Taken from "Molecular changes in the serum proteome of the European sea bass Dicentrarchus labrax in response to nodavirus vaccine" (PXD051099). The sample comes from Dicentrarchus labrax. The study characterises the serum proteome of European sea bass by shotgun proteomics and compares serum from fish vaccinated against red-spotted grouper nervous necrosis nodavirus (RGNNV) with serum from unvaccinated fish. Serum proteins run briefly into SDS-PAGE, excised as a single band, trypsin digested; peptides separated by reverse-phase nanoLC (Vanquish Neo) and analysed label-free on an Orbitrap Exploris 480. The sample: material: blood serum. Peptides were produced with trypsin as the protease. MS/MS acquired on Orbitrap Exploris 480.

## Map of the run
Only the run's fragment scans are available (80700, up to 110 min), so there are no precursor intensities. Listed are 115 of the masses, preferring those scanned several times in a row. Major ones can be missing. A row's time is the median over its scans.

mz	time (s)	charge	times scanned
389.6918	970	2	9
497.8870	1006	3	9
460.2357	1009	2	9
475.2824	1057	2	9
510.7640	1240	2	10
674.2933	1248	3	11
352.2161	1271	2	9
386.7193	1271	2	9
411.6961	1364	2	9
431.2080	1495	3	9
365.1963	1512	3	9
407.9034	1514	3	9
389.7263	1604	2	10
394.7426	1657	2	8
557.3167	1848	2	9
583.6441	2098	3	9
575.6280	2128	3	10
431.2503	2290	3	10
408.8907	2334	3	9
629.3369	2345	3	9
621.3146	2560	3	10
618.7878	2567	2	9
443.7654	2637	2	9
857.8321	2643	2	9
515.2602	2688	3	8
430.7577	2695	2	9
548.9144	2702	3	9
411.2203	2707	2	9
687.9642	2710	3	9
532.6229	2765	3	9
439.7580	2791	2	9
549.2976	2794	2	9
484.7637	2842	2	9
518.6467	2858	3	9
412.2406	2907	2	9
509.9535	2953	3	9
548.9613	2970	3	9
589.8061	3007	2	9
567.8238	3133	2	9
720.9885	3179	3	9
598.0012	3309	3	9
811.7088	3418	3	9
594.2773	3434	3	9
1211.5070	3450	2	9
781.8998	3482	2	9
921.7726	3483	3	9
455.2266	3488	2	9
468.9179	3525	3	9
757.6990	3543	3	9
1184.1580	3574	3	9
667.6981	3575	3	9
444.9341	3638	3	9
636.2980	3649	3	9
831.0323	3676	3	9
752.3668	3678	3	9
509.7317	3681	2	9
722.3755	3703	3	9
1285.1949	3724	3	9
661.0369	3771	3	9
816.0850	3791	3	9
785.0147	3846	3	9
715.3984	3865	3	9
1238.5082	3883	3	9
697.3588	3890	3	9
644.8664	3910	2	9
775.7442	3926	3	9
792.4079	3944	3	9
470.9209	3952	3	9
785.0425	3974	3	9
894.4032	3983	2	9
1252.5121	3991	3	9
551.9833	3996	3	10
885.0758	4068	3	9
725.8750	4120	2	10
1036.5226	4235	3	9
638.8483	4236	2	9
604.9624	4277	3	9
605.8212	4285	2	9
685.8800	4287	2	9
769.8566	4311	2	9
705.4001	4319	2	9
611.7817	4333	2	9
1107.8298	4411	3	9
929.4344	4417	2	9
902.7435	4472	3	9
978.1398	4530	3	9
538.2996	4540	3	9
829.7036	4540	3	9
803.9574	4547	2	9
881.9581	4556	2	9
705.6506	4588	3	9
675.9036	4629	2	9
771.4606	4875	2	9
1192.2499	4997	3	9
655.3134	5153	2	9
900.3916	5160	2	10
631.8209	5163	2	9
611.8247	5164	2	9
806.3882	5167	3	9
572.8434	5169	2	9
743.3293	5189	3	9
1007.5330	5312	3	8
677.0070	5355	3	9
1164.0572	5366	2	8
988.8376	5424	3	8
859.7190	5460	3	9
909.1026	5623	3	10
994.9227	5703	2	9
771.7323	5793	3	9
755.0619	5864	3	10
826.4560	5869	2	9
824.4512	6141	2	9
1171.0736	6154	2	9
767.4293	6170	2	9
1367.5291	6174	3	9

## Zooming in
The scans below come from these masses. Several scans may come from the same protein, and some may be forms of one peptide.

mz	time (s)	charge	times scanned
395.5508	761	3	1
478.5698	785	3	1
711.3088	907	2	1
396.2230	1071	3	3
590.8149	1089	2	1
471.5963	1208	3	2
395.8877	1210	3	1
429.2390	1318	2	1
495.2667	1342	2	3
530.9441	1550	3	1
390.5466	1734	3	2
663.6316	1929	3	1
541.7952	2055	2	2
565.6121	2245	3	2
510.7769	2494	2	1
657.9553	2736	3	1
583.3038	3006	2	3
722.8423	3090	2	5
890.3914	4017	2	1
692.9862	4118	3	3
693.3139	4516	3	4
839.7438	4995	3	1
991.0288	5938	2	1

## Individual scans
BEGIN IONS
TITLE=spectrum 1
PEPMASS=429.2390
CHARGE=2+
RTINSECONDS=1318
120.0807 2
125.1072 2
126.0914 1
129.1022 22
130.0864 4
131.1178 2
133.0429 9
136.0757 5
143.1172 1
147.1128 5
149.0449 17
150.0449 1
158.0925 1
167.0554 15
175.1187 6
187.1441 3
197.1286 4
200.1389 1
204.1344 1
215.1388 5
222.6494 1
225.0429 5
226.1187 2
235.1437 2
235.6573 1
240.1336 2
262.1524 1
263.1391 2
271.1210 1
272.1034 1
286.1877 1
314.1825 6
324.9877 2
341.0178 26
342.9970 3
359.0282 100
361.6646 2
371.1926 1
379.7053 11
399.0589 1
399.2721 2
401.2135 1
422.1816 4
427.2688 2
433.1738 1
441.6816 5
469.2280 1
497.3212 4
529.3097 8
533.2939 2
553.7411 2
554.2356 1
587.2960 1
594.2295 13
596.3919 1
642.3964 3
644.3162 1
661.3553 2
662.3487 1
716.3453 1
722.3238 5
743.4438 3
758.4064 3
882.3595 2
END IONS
Peak assignments: 129.10 y1-H2O | 379.71 y7²⁺ | 147.11 y1 | 197.13 b2 | 130.09 y1-NH3 | 758.41 y7 | 661.36 y6 | 533.29 y5 | 371.19 y7-NH3²⁺ | 204.13 y2
Proposed sequence: VPQDLTGK
ID confidence: 85%
Could also be: other (prob. 15%)
From: Pentraxin family member (LOC127366690, A0A0X8YBW0)

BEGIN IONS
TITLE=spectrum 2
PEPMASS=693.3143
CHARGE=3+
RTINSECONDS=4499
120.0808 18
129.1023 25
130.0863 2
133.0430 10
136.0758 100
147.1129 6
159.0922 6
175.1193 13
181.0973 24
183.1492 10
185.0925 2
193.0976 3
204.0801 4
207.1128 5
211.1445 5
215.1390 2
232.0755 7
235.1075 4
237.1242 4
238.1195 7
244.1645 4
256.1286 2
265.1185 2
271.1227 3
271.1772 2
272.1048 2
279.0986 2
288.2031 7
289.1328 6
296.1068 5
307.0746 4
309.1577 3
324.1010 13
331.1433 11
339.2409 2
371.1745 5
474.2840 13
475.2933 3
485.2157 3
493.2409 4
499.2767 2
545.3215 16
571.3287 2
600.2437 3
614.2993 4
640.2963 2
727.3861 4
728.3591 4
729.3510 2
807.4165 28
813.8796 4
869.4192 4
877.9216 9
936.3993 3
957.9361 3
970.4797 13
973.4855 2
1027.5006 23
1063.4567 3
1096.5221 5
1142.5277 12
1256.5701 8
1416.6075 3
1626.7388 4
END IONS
Peak assignments: 136.08 immonium Y | 807.42 y6 | 1027.50 y8 | 120.08 immonium F | 545.32 y4 | 175.12 y1 | 970.48 y7 | 474.28 y3 | 324.10 b2 | 1142.53 y9 | 183.15 internal PL-CO | 133.04 immonium C(cam) | 877.92 y14²⁺ | 1256.57 y10 | 288.20 y2 | 159.09 immonium W | 289.13 internal C(cam)K | 371.17 internal PLC(cam) | 211.14 internal PL | 296.11 a2 | 1626.74 y13 | 813.88 y13²⁺ | 1416.61 y11 | 600.24 internal PLC(cam)NN(deam) | 957.94 y15²⁺ | 485.22 internal PLC(cam)N | 936.40 b7 | 279.10 internal YD | 339.24 internal KPL | 271.18 y2-NH3
Proposed sequence: YC(cam)KPLC(cam)NN(deam)GYDFAWLR
ID confidence: 99%
From: Si:ch1073-126c3.2 (si:ch1073-126c3.2, A0A8P4G905)

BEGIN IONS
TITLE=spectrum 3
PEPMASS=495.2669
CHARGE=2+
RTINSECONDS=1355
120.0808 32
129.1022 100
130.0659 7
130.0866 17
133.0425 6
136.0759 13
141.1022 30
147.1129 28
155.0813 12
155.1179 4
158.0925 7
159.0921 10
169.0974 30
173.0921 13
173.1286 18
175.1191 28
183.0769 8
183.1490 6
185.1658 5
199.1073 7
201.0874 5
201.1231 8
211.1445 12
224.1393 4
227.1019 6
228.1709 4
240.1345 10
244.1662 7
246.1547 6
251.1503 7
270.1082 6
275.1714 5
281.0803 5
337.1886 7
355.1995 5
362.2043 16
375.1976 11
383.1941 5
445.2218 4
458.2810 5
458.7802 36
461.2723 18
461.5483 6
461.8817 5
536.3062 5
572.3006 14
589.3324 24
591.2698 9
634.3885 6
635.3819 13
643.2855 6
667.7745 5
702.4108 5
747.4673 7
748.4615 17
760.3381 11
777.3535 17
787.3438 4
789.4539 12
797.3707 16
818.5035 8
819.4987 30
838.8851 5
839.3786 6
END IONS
Peak assignments: 129.10 y1-H2O | 147.11 y1 | 589.33 y6 | 461.27 y5 | 130.09 y1-NH3 | 362.20 y4 | 572.30 y6-NH3 | 173.09 a2 | 789.45 y8 | 201.12 y2-NH3 | 183.08 b2-H2O | 270.11 b3-H2O | 383.19 b4-H2O | 275.17 y3 | 201.09 b2 | 702.41 y7
Proposed sequence: EASIQVSGAK
ID confidence: 99%
From: Si:ch1073-126c3.2 (si:ch1073-126c3.2, A0A8P4G905)

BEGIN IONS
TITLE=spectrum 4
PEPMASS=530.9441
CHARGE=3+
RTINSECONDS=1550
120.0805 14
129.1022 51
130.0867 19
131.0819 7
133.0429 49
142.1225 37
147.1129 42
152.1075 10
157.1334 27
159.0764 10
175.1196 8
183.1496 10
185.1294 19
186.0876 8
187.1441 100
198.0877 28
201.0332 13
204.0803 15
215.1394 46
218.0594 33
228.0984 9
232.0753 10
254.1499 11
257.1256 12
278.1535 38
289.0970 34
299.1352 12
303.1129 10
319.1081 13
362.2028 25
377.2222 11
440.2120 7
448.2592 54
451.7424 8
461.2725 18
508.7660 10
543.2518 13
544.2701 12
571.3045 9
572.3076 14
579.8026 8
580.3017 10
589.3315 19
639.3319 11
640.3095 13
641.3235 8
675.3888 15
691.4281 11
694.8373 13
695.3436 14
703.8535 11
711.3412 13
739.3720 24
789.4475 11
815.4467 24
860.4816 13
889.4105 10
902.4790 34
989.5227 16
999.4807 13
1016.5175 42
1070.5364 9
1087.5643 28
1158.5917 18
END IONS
Against scan 3, the neutral mass is about 601.29 Da heavier. Recurring here: that scan's y1, y4, y5, y6 and y8.
Peak assignments: 129.10 y1-H2O | 133.04 immonium C(cam) | 147.11 y1 | 157.13 a2 | 362.20 y4 | 739.37 y14²⁺ | 185.13 b2 | 589.33 y6 | 130.09 y1-NH3 | 461.27 y5 | 989.52 y10 | 695.34 y13-NH3²⁺ | 572.31 y6-NH3 | 860.48 y9 | 694.84 y13-H2O²⁺ | 789.45 y8 | 639.33 y12²⁺ | 703.85 y13²⁺ | 889.41 b8
Proposed sequence: LAEC(cam)KEASIQVSGAK
ID confidence: 99%
From: Si:ch1073-126c3.2 (si:ch1073-126c3.2, A0A8P4G905)

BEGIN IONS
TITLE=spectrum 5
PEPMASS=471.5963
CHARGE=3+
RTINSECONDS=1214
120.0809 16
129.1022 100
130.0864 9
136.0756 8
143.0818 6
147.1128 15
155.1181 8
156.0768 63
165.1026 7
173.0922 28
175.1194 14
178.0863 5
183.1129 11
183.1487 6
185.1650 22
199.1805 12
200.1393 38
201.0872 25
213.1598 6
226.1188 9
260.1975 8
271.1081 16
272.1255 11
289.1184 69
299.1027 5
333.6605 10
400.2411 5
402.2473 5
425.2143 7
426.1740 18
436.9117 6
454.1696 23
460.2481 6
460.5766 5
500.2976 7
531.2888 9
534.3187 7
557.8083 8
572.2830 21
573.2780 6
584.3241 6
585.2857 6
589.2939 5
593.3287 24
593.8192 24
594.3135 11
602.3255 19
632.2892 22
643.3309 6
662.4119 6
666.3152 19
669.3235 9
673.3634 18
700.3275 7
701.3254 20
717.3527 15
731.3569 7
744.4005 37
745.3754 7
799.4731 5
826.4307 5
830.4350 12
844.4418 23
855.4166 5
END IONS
Peak assignments: 129.10 y1-H2O | 200.14 a2 | 593.33 y10²⁺ | 147.11 y1 | 130.09 y1-NH3 | 557.81 y9²⁺ | 260.20 y2 | 500.30 y8²⁺ | 534.32 y4 | 662.41 y5 | 584.32 y10-H2O²⁺ | 400.24 y6²⁺ | 799.47 y6
Proposed sequence: NLADSLHKHHLK
ID confidence: 90%
From: Si:ch1073-126c3.2 (si:ch1073-126c3.2, A0A8P4G905)

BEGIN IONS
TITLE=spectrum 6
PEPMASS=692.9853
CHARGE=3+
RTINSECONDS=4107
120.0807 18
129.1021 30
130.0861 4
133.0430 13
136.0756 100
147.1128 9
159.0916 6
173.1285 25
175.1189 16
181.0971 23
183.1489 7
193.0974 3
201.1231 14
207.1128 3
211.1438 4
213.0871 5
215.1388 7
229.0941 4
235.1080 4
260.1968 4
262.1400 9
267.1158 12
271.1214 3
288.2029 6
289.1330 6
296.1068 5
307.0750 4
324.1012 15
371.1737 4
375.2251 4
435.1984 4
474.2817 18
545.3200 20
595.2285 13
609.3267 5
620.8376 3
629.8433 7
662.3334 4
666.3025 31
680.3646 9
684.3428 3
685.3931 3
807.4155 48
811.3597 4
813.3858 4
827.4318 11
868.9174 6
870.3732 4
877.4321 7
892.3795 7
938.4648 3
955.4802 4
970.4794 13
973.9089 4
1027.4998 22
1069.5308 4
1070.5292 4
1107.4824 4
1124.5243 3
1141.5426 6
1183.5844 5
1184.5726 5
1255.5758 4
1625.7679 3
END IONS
Against scan 2, this peptide measures about 0.99 Da lighter. Recurring here: that scan's b2, y1, y2, y3, y4, y6, y7 and y8. Moved by the same mass, divided by the ion's charge: scan 2's y9 to 1141.54, y10 to 1255.58, y13 to 1625.77, y13²⁺ to 813.39, y14²⁺ to 877.43.
Peak assignments: 136.08 immonium Y | 807.42 y6 | 1027.50 y8 | 545.32 y4 | 120.08 immonium F | 474.28 y3 | 175.12 y1 | 324.10 b2 | 970.48 y7 | 133.04 immonium C(cam) | 183.15 internal PL-CO | 877.43 y14²⁺ | 289.13 internal C(cam)K | 159.09 immonium W | 1141.54 y9 | 288.20 y2 | 868.92 y14-NH3²⁺ | 296.11 a2 | 1255.58 y10 | 211.14 internal PL | 813.39 y13²⁺ | 371.17 internal PLC(cam) | 229.09 internal NN | 662.33 b5 | 1625.77 y13 | 1124.52 y9-NH3
Proposed sequence: YC(cam)KPLC(cam)NNGYDFAWLR
ID confidence: 99%
From: Si:ch1073-126c3.2 (si:ch1073-126c3.2, A0A8P4G905)
Likely also present: SLNNQFASFIDK [z=2] - 147.11 y1 | 201.12 b2 | 262.14 y2 | 375.23 y3 | 609.33 y5 | 680.36 y6 | 827.43 y7 | 1069.53 y9

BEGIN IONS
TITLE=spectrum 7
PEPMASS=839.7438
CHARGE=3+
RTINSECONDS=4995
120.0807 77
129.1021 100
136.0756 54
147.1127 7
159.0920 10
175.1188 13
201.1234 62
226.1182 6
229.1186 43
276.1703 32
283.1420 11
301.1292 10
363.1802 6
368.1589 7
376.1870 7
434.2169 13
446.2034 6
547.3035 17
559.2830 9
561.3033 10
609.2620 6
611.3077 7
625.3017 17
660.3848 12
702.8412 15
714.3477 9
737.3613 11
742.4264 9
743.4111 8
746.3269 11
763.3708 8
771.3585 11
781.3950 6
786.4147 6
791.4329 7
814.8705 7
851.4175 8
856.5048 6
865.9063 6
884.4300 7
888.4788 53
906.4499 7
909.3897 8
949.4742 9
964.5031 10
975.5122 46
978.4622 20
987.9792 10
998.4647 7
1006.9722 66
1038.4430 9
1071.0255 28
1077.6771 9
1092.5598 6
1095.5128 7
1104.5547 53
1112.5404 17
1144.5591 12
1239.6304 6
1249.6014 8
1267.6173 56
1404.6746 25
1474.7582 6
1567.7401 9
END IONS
Peak assignments: 201.12 b2 | 136.08 immonium Y | 175.12 y1 | 964.50 y7 | 159.09 immonium W | 987.98 y15²⁺ | 851.42 y6 | 906.45 y14²⁺ | 1474.76 y11 | 781.40 y12²⁺
Proposed sequence: ISQDVYYSSPYHLLAWYQQR
ID confidence: 90%
From: Ig-like domain-containing protein (A0A8C4F988)

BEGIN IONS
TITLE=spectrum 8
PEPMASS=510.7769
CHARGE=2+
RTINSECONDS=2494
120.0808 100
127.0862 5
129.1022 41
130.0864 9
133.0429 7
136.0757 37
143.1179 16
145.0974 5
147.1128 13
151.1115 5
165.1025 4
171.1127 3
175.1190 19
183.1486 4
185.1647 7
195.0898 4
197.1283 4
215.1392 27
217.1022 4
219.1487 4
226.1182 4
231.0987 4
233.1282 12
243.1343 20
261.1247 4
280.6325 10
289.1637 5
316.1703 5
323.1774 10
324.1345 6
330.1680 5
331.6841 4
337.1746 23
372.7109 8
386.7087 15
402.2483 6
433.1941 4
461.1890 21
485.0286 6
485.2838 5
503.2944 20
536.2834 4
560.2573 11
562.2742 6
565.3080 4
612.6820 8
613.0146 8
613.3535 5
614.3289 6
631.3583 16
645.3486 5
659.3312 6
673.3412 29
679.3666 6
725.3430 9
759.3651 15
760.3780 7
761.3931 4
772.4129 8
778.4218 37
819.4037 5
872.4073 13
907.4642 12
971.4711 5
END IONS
Peak assignments: 120.08 immonium F | 778.42 y6 | 215.14 a2 | 503.29 y4 | 243.13 b2 | 175.12 y1 | 631.36 y5 | 907.46 y7 | 614.33 y5-NH3 | 402.25 y3 | 485.28 y4-H2O | 289.16 y2 | 761.39 y6-NH3
Proposed sequence: LEFQTINR
ID confidence: 99%
From: Pentraxin family member (LOC127366690, A0A0X8YBW0)

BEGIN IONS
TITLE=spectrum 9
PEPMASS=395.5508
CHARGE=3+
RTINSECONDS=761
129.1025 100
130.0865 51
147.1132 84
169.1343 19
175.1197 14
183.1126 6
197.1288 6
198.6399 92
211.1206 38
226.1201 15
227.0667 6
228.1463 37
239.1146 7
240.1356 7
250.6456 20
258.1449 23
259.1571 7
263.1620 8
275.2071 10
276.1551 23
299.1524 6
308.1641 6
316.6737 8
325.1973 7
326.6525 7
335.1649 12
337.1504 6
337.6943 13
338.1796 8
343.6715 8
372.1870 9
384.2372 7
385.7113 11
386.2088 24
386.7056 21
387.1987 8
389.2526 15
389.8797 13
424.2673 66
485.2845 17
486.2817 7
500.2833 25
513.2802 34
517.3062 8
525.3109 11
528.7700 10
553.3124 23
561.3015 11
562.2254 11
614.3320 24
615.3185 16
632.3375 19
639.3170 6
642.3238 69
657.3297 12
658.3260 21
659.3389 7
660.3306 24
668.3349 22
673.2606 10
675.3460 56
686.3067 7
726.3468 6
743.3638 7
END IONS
Peak assignments: 129.10 y1-H2O | 147.11 y1 | 424.27 b4 | 130.09 y1-NH3 | 211.12 b2-NH3 | 228.15 b2 | 500.28 y4-NH3 | 614.33 y5-H2O | 553.31 b5 | 668.33 b6 | 250.65 y4-NH3²⁺ | 632.34 y5 | 615.32 y5-NH3 | 389.25 y3 | 389.88 prec-NH3³⁺ | 275.21 y2 | 372.19 y6-H2O²⁺ | 316.67 y5²⁺ | 517.31 y4 | 259.16 y4²⁺ | 325.20 b3 | 743.36 y6-H2O | 308.16 y5-NH3²⁺
Proposed sequence: ARPVEDQNKK
ID confidence: 99%
From: Ig-like domain-containing protein (LOC127359606, A0A8P4FVP1)

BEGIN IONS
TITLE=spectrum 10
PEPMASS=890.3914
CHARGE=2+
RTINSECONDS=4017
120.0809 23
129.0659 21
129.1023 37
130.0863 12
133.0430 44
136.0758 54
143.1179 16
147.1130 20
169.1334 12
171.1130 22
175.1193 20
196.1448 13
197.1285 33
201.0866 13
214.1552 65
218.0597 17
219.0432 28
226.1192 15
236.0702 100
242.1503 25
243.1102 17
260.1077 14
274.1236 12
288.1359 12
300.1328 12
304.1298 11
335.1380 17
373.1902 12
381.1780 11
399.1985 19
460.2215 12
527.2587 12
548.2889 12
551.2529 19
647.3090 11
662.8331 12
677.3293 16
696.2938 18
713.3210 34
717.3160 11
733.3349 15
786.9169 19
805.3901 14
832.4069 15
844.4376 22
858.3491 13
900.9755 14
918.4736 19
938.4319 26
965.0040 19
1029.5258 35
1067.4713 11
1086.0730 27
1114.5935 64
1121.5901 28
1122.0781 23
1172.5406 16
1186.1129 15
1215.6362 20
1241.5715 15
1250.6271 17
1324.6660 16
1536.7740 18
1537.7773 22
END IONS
Peak assignments: 236.07 y2 | 136.08 immonium Y | 133.04 immonium C(cam) | 713.32 b7 | 938.43 b9 | 399.20 b4 | 696.29 b7-NH3 | 218.06 y2-H2O | 335.14 y3 | 243.11 b2 | 1172.54 b11 | 733.33 internal PQYAC(cam)L | 527.26 b5 | 460.22 internal PQYA | 300.13 b3 | 373.19 internal C(cam)LV | 1067.47 y9
Proposed sequence: NQGVQGEPQYAC(cam)LVC(cam)G
ID confidence: 99%
From: Si:ch1073-126c3.2 (si:ch1073-126c3.2, A0A8P4G905)
Likely also present: QISSFTPVLQEC(cam)IQK [z=2] - 147.11 y1 | 242.15 b2 | 548.29 y4 | 677.33 y5 | 805.39 y6 | 918.47 y7 | 1114.59 y9 | 1215.64 y10 | 1536.77 y13

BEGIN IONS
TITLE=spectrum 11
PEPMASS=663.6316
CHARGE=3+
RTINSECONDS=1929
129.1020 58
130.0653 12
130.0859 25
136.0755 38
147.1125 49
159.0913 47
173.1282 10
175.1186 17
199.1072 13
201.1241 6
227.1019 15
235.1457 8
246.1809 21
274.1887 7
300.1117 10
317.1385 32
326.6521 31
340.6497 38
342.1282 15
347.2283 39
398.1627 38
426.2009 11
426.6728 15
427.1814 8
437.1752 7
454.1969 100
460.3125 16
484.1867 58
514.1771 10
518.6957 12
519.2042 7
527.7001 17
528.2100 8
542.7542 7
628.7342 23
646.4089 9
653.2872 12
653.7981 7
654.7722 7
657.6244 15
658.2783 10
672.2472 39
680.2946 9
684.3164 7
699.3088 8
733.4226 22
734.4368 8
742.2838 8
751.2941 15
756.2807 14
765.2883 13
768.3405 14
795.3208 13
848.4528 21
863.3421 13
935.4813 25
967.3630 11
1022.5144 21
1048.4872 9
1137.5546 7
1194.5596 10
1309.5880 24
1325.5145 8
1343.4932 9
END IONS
Peak assignments: 454.20 b3 | 129.10 y1-H2O | 484.19 b8²⁺ | 147.11 y1 | 159.09 immonium W | 347.23 y3 | 672.25 b12²⁺ | 398.16 b6²⁺ | 340.65 b5²⁺ | 317.14 b2 | 935.48 y8 | 130.09 y1-NH3 | 1309.59 y12 | 628.73 b11²⁺ | 733.42 y6 | 848.45 y7 | 1022.51 y9 | 246.18 y2 | 527.70 b9²⁺ | 460.31 y4 | 426.67 b7²⁺ | 227.10 internal PE | 342.13 internal PED | 657.62 prec-H2O³⁺ | 756.28 b13-H2O²⁺ | 768.34 y14²⁺ | 199.11 internal PE-CO | 795.32 b6 | 863.34 b15-H2O²⁺ | 765.29 b13²⁺ | 518.70 b9-H2O²⁺ | 967.36 b8 | 426.20 a3 | 514.18 internal PEDGD | 300.11 b2-NH3 | 173.13 internal TV-CO | 1194.56 y11 | 680.29 b5 | 1343.49 b12 | 437.18 b3-NH3 | 201.12 internal TV
Proposed sequence: C(cam)RHPEDGDSSDSWITVK
ID confidence: 99%
From: Ig-like domain-containing protein (LOC127359606, A0A8P4FVP1)

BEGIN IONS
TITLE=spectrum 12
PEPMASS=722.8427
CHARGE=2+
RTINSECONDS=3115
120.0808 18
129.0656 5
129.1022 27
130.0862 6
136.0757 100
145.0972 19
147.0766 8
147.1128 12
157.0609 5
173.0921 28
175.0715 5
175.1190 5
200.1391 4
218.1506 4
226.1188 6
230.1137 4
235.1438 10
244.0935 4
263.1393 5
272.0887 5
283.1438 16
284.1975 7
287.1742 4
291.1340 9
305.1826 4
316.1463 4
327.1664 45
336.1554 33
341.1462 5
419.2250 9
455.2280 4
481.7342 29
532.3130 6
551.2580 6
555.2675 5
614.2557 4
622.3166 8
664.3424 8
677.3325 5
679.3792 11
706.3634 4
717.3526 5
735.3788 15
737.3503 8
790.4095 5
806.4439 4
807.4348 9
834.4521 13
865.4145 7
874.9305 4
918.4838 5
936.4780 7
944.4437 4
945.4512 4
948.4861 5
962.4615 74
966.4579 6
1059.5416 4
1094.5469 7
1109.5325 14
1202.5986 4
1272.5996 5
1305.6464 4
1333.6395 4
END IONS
Peak assignments: 136.08 immonium Y | 962.46 y8 | 336.16 b3 | 481.73 y8²⁺ | 173.09 b2 | 129.10 y1-H2O | 145.10 a2 | 120.08 immonium F | 1109.53 y9 | 147.11 y1 | 622.32 y5 | 737.35 y6 | 865.41 y7 | 226.12 internal PQ | 130.09 y1-NH3 | 341.15 internal PQD | 1272.60 y10 | 555.27 y9²⁺ | 945.45 y8-H2O M+1 | 614.26 internal PQDC(cam)L | 244.09 internal QD | 944.44 y8-H2O
Proposed sequence: TAYFPQDC(cam)LTTK
ID confidence: 99%
From: Si:ch1073-126c3.2 (si:ch1073-126c3.2, A0A8P4G905)

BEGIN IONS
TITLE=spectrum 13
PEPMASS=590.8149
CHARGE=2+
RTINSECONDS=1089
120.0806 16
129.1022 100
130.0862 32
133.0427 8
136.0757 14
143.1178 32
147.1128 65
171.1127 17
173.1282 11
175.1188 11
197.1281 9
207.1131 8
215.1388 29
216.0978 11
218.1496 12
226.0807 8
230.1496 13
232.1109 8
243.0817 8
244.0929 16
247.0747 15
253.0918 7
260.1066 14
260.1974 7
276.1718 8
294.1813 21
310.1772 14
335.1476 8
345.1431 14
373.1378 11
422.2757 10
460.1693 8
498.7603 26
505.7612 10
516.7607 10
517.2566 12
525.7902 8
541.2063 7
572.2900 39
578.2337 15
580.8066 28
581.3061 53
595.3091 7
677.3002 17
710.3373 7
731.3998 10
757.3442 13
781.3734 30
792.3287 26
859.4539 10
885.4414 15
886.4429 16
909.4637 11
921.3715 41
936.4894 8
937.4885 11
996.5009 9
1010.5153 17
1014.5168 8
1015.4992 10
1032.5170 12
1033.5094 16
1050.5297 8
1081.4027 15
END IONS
Peak assignments: 129.10 y1-H2O | 147.11 y1 | 130.09 y1-NH3 | 143.12 a2 | 781.37 y7 | 1010.52 y9 | 171.11 b2 | 136.08 immonium Y | 310.18 y2 | 373.14 internal ADEG | 909.46 y8 | 505.76 y9²⁺ | 595.31 y5 | 710.34 y6
Proposed sequence: AVTKADEGVYK
ID confidence: 99%
From: Ig-like domain-containing protein (LOC127359606, A0A8P4FVP1)
Likely also present: VC(cam)EDVNEC(cam)R [z=2] - 175.12 y1 | 260.11 b2 | 335.15 y2 | 578.23 y4 | 677.30 y5 | 792.33 y6 | 921.37 y7 | 1081.40 y8

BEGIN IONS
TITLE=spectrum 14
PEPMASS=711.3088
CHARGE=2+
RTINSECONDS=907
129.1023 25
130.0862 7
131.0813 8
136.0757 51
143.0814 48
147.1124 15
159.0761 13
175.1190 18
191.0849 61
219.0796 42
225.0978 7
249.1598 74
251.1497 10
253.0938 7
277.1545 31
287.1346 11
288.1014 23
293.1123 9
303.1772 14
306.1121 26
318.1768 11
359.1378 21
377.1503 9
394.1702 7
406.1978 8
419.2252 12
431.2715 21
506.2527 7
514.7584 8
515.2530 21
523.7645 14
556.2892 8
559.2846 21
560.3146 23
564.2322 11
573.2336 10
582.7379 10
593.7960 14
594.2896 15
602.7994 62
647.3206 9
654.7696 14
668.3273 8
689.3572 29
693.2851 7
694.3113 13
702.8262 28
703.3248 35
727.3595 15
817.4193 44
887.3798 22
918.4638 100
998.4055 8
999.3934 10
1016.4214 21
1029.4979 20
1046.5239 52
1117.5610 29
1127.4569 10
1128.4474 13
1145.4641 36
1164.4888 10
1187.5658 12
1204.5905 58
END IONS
Peak assignments: 249.16 a2 | 136.08 immonium Y | 1145.46 y10 | 277.15 b2 | 129.10 y1-H2O | 887.38 y8 | 1016.42 y9 | 147.11 y1 | 654.77 y11²⁺ | 1128.45 y10-NH3 | 419.23 y4 | 318.18 y3 | 564.23 y10-H2O²⁺ | 573.23 y10²⁺ | 1127.46 y10-H2O | 999.39 y9-NH3 | 406.20 b3 | 556.29 y5 | 998.41 y9-H2O | 130.09 y1-NH3
Proposed sequence: LYEEC(cam)GNHTGNK
ID confidence: 99%
From: Si:ch1073-126c3.2 (si:ch1073-126c3.2, A0A8P4G905)

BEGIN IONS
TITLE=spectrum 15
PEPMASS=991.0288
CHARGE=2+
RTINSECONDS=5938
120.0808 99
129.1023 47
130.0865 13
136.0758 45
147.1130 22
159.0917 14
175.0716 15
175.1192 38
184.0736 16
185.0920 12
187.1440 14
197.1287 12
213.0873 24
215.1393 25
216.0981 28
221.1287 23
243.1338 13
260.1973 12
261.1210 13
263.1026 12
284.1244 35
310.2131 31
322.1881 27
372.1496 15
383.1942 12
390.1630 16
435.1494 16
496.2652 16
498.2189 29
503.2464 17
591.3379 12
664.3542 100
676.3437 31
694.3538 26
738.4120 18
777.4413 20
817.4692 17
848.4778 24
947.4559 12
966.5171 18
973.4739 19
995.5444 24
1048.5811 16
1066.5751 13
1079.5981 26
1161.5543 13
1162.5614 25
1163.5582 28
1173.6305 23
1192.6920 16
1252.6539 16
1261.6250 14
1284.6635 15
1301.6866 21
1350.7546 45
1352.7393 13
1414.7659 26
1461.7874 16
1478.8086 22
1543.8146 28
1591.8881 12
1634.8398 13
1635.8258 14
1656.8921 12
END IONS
Peak assignments: 120.08 immonium F | 129.10 y1-H2O | 1350.75 y12 | 1079.60 y9 | 1478.81 y13 | 147.11 y1 | 966.52 y8 | 503.25 b5 | 1192.69 y10 | 1461.79 y13-NH3 | 390.16 b4 | 372.15 b4-H2O | 175.07 b2 | 130.09 y1-NH3 | 260.20 y2 | 591.34 y5 | 1591.89 y14
Proposed sequence: SSSQLQGTIIEVFTTELK
ID confidence: 99%
From: Si:ch1073-126c3.2 (si:ch1073-126c3.2, A0A8P4G905)

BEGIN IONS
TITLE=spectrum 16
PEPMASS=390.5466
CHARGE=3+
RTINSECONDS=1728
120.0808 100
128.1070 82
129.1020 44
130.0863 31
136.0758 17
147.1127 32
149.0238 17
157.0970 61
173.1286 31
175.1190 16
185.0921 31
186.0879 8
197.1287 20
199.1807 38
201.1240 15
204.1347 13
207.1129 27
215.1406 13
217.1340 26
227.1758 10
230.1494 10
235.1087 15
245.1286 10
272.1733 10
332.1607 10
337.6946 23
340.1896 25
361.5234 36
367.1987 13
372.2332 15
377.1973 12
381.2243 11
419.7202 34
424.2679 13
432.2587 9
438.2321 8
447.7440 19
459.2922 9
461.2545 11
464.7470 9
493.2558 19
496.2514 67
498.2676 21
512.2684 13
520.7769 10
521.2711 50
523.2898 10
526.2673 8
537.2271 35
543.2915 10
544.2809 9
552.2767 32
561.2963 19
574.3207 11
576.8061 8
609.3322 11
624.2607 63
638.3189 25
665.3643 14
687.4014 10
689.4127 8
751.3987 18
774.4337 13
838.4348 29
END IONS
Peak assignments: 496.25 b4 | 129.10 y1-H2O | 147.11 y1 | 130.09 y1-NH3 | 337.69 y5²⁺ | 447.74 b7²⁺ | 561.30 y4 | 512.27 b8²⁺ | 609.33 b5 | 543.29 y4-H2O | 544.28 y4-NH3 | 432.26 y3
Proposed sequence: Q(-nh3)QKQLEREK
ID confidence: 15%
Could also be: QQ(-nh3)KQLEREK (prob. 15%); QQKQ(-nh3)LEREK (prob. 15%); other (prob. 55%)
The fragments leave the site open.
From: Protein FAM107B (A0A8P4GQL6), if the peptide is right

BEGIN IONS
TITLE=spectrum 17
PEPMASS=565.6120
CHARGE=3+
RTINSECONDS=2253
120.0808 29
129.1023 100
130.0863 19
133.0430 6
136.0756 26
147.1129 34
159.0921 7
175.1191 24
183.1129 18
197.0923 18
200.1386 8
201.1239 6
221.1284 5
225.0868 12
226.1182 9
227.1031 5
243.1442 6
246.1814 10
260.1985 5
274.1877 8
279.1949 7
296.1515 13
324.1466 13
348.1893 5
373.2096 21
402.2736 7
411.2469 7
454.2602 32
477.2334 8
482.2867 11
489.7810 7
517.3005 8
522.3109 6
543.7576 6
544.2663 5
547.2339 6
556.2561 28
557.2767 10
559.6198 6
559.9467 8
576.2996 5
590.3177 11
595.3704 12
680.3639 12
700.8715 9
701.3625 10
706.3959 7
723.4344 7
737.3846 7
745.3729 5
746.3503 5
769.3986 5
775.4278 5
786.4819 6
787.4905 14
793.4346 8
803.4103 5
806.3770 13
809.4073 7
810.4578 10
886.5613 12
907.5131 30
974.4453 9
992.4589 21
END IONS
Peak assignments: 120.08 immonium F | 175.12 y1 | 482.29 y4 | 274.19 y2 | 411.25 y3 | 576.30 y10²⁺
Proposed sequence: M(ox)FTFPQQTNTAHVR isolated at M+1
ID confidence: 50%
Could also be: other (prob. 50%)
From: Pentraxin family member (LOC127366690, A0A0X8YBW0), if the peptide is right

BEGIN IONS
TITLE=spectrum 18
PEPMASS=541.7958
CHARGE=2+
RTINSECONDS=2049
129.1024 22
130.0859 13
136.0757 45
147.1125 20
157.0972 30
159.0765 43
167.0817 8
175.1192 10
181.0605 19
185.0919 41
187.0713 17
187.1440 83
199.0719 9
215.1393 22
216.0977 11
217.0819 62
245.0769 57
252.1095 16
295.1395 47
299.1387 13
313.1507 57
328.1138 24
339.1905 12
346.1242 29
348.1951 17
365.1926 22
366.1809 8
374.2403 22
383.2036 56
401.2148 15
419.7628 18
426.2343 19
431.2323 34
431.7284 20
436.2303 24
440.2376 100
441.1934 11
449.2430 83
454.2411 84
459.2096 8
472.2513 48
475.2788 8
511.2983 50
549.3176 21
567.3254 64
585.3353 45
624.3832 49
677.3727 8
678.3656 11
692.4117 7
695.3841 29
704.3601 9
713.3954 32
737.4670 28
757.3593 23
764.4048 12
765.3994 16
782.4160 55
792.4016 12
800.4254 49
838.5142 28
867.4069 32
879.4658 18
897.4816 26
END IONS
Peak assignments: 217.08 a2 | 245.08 b2 | 511.30 y4 | 624.38 y5 | 346.12 b3 | 838.51 y7 | 737.47 y6 | 328.11 b3-H2O | 374.24 y3 | 129.10 y1-H2O | 365.19 internal IHN | 147.11 y1 | 419.76 y7²⁺ | 130.09 y1-NH3 | 441.19 b4-H2O | 475.28 y8-H2O²⁺ | 459.21 b4
Proposed sequence: DETLIHNLK
ID confidence: 99%
From: Si:ch1073-126c3.2 (si:ch1073-126c3.2, A0A8P4G905)

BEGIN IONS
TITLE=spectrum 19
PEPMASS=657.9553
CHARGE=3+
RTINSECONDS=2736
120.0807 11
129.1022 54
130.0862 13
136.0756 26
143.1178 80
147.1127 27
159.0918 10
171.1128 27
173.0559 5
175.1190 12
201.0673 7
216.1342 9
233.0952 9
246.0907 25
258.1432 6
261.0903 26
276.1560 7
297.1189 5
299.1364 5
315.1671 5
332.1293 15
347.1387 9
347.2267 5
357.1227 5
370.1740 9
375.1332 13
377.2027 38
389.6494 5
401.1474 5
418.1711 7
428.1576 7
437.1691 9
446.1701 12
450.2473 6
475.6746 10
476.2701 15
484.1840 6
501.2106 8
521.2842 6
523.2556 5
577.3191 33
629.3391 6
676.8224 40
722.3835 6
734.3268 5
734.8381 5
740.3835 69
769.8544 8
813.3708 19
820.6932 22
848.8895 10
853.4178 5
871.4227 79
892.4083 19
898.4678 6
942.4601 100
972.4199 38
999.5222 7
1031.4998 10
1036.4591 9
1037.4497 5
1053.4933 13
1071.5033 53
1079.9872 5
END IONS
Peak assignments: 129.10 y1-H2O | 147.11 y1 | 130.09 y1-NH3 | 159.09 immonium W | 475.67 b8²⁺ | 437.17 b3 | 389.65 b6²⁺ | 347.23 y3
Proposed sequence: C(pyrocam)RHPEDGDSSDSWITVK
ID confidence: 40%
Could also be: other (prob. 60%)
From: Ig-like domain-containing protein (LOC127359606, A0A8P4FVP1), if the peptide is right

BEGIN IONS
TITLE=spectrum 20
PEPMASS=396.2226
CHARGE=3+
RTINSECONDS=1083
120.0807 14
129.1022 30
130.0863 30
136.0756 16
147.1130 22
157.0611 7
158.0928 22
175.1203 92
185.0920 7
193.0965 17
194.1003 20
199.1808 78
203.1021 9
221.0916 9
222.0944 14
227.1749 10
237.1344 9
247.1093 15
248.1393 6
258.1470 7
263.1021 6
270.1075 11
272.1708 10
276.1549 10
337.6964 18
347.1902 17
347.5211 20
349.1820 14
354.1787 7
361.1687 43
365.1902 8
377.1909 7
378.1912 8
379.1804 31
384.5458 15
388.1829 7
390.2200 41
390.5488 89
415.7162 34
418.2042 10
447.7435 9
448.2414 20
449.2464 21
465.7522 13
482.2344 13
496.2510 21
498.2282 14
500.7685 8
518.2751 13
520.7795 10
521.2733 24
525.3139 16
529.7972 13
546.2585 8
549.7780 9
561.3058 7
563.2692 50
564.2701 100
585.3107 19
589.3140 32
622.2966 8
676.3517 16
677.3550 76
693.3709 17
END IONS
Peak assignments: 390.55 prec-NH3³⁺ | 390.22 prec-H2O³⁺ | 129.10 y1-H2O | 130.09 y1-NH3 | 147.11 y1 | 496.25 b4-NH3 | 337.70 y5²⁺ | 529.80 y8²⁺ | 276.15 y2 | 520.78 b8²⁺ | 447.74 b7-NH3²⁺ | 258.15 y2-H2O | 561.31 y4 | 248.14 b4-H2O²⁺
Proposed sequence: QQKQLEREK
ID confidence: 98%
From: Protein FAM107B (A0A8P4GQL6)

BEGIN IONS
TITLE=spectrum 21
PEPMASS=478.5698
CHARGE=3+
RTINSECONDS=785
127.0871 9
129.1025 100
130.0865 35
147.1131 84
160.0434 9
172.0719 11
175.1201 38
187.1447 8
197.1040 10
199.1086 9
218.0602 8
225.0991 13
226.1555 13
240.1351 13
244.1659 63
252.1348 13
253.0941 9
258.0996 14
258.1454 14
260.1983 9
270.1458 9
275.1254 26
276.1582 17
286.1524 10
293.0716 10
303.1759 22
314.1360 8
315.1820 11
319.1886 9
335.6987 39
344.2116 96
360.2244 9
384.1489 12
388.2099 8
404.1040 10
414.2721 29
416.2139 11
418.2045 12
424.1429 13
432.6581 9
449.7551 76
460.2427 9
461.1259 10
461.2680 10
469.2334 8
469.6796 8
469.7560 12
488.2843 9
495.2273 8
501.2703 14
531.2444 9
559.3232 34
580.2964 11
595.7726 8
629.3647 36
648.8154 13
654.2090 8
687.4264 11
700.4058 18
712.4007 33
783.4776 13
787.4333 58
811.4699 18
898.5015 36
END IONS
Peak assignments: 129.10 y1-H2O | 147.11 y1 | 244.17 y2 | 130.09 y1-NH3 | 275.13 b2 | 501.27 y5 | 226.16 y2-H2O | 580.30 y10²⁺ | 595.77 b10²⁺ | 388.21 b3
Proposed sequence: HHLKEC(cam)QGAEPK
ID confidence: 99%
From: Si:ch1073-126c3.2 (si:ch1073-126c3.2, A0A8P4G905)

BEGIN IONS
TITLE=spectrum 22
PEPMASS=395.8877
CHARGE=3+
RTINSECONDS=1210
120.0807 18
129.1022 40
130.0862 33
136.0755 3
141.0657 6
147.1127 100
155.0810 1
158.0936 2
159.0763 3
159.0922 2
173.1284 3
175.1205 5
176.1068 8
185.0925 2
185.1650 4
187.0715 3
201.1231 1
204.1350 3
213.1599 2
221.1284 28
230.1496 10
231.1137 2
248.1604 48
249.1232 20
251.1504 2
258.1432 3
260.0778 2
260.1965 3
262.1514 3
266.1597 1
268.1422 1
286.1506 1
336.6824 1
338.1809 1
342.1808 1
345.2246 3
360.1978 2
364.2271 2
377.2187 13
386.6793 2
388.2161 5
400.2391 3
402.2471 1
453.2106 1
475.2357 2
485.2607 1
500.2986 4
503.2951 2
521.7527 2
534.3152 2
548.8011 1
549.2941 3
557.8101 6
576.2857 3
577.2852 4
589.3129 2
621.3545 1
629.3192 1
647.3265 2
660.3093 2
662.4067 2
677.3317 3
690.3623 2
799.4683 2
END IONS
Relative to scan 5, this peptide measures about 227.13 Da lighter. Shared peaks include scan 5's y1, y2, y4, y5, y6, y6²⁺, y8²⁺ and y9²⁺.
Peak assignments: 147.11 y1 | 129.10 y1-H2O | 130.09 y1-NH3 | 557.81 y9²⁺ | 500.30 y8²⁺ | 400.24 y6²⁺ | 159.08 a2 | 187.07 b2 | 260.20 y2 | 549.29 y9-NH3²⁺ | 534.32 y4 | 662.41 y5 | 799.47 y6 | 548.80 y9-H2O²⁺ | 453.21 internal DSLH | 338.18 internal SLH
Proposed sequence: ADSLHKHHLK
ID confidence: 99%
From: Si:ch1073-126c3.2 (si:ch1073-126c3.2, A0A8P4G905)

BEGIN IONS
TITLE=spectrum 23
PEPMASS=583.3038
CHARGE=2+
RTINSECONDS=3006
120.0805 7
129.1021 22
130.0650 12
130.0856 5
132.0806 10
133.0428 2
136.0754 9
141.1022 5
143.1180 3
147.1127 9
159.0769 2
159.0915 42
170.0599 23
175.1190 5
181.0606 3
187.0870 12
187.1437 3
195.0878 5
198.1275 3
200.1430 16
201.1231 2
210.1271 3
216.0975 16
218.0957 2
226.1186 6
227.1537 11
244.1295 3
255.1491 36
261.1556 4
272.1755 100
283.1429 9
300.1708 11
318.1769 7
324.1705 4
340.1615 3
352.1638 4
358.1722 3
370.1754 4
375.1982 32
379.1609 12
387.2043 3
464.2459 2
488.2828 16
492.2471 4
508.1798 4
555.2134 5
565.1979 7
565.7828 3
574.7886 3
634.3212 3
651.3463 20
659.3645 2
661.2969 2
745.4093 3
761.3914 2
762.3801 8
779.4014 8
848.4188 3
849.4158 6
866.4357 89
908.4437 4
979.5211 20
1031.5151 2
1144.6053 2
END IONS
Peak assignments: 272.18 a2 | 866.44 y8 | 159.09 immonium W | 375.20 y4 | 129.10 y1-H2O | 979.52 y9 | 651.35 y6 | 216.10 internal SQ | 488.28 y5 | 379.16 internal SQY | 300.17 b2 | 147.11 y1 | 136.08 immonium Y | 779.40 y7 | 762.38 y7-NH3 | 318.18 y3 | 849.42 y8-NH3 | 130.09 y1-NH3 | 492.25 internal ISQY | 261.16 y2 | 634.32 y6-NH3 | 244.13 y2-NH3 | 574.79 prec-NH3²⁺ | 358.17 y4-NH3 | 387.20 b3 | 201.12 internal IS | 661.30 b5-NH3
Proposed sequence: WISQYIGGNK
ID confidence: 99%
From: Si:ch1073-126c3.2 (si:ch1073-126c3.2, A0A8P4G905)

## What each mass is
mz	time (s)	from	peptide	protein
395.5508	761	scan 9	ARPVEDQNKK	Ig-like domain-containing protein (A0A8P4FVP1)
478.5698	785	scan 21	HHLKEC(cam)QGAEPK	Si:ch1073-126c3.2 (A0A8P4G905)
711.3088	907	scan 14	LYEEC(cam)GNHTGNK	Si:ch1073-126c3.2 (A0A8P4G905)
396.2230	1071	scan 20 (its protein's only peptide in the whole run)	QQKQLEREK	Protein FAM107B (A0A8P4GQL6) (rests on one peptide)
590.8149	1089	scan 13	AVTKADEGVYK	Ig-like domain-containing protein (A0A8P4FVP1)
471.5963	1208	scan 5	NLADSLHKHHLK	Si:ch1073-126c3.2 (A0A8P4G905)
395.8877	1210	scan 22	ADSLHKHHLK	Si:ch1073-126c3.2 (A0A8P4G905)
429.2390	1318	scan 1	VPQDLTGK	Pentraxin family member (A0A0X8YBW0)
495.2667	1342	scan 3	EASIQVSGAK	Si:ch1073-126c3.2 (A0A8P4G905)
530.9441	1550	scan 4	LAEC(cam)KEASIQVSGAK	Si:ch1073-126c3.2 (A0A8P4G905)
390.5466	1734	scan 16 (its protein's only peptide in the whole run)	Q(-nh3)QKQLEREK (only a guess)	Protein FAM107B (A0A8P4GQL6), if the peptide is right (rests on one peptide)
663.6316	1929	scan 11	C(cam)RHPEDGDSSDSWITVK	Ig-like domain-containing protein (A0A8P4FVP1)
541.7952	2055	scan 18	DETLIHNLK	Si:ch1073-126c3.2 (A0A8P4G905)
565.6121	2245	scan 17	M(ox)FTFPQQTNTAHVR isolated at M+1 (uncertain)	Pentraxin family member (A0A0X8YBW0), if the peptide is right
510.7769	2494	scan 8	LEFQTINR	Pentraxin family member (A0A0X8YBW0)
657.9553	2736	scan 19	C(pyrocam)RHPEDGDSSDSWITVK (only a guess)	Ig-like domain-containing protein (A0A8P4FVP1), if the peptide is right
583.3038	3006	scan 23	WISQYIGGNK	Si:ch1073-126c3.2 (A0A8P4G905)
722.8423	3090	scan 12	TAYFPQDC(cam)LTTK	Si:ch1073-126c3.2 (A0A8P4G905)
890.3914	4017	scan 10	NQGVQGEPQYAC(cam)LVC(cam)G	Si:ch1073-126c3.2 (A0A8P4G905)
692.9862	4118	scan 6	YC(cam)KPLC(cam)NNGYDFAWLR	Si:ch1073-126c3.2 (A0A8P4G905)
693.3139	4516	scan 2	YC(cam)KPLC(cam)NN(deam)GYDFAWLR	Si:ch1073-126c3.2 (A0A8P4G905)
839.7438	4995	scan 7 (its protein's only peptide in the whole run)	ISQDVYYSSPYHLLAWYQQR	Ig-like domain-containing protein (A0A8C4F988) (rests on one peptide)
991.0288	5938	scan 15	SSSQLQGTIIEVFTTELK	Si:ch1073-126c3.2 (A0A8P4G905)

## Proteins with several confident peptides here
- Scans 1 and 8: 2 peptides of Pentraxin family member (LOC127366690, A0A0X8YBW0). These scans cover residues 16-23 and 206-213 of its 224 residues. Scan 17 may belong here too.
- Scans 2, 3, 4, 5, 6, 10, 12, 14, 15, 18, 21, 22 and 23: 12 peptides of Si:ch1073-126c3.2 (si:ch1073-126c3.2, A0A8P4G905). These scans cover residues 20-28, 95-114, 137-152 and 156-238 of its 238 residues.
- Scans 9, 11 and 13: 3 peptides of Ig-like domain-containing protein (LOC127359606, A0A8P4FVP1). These scans cover residues 298-335 of its 339 residues. Scan 19 may belong here too.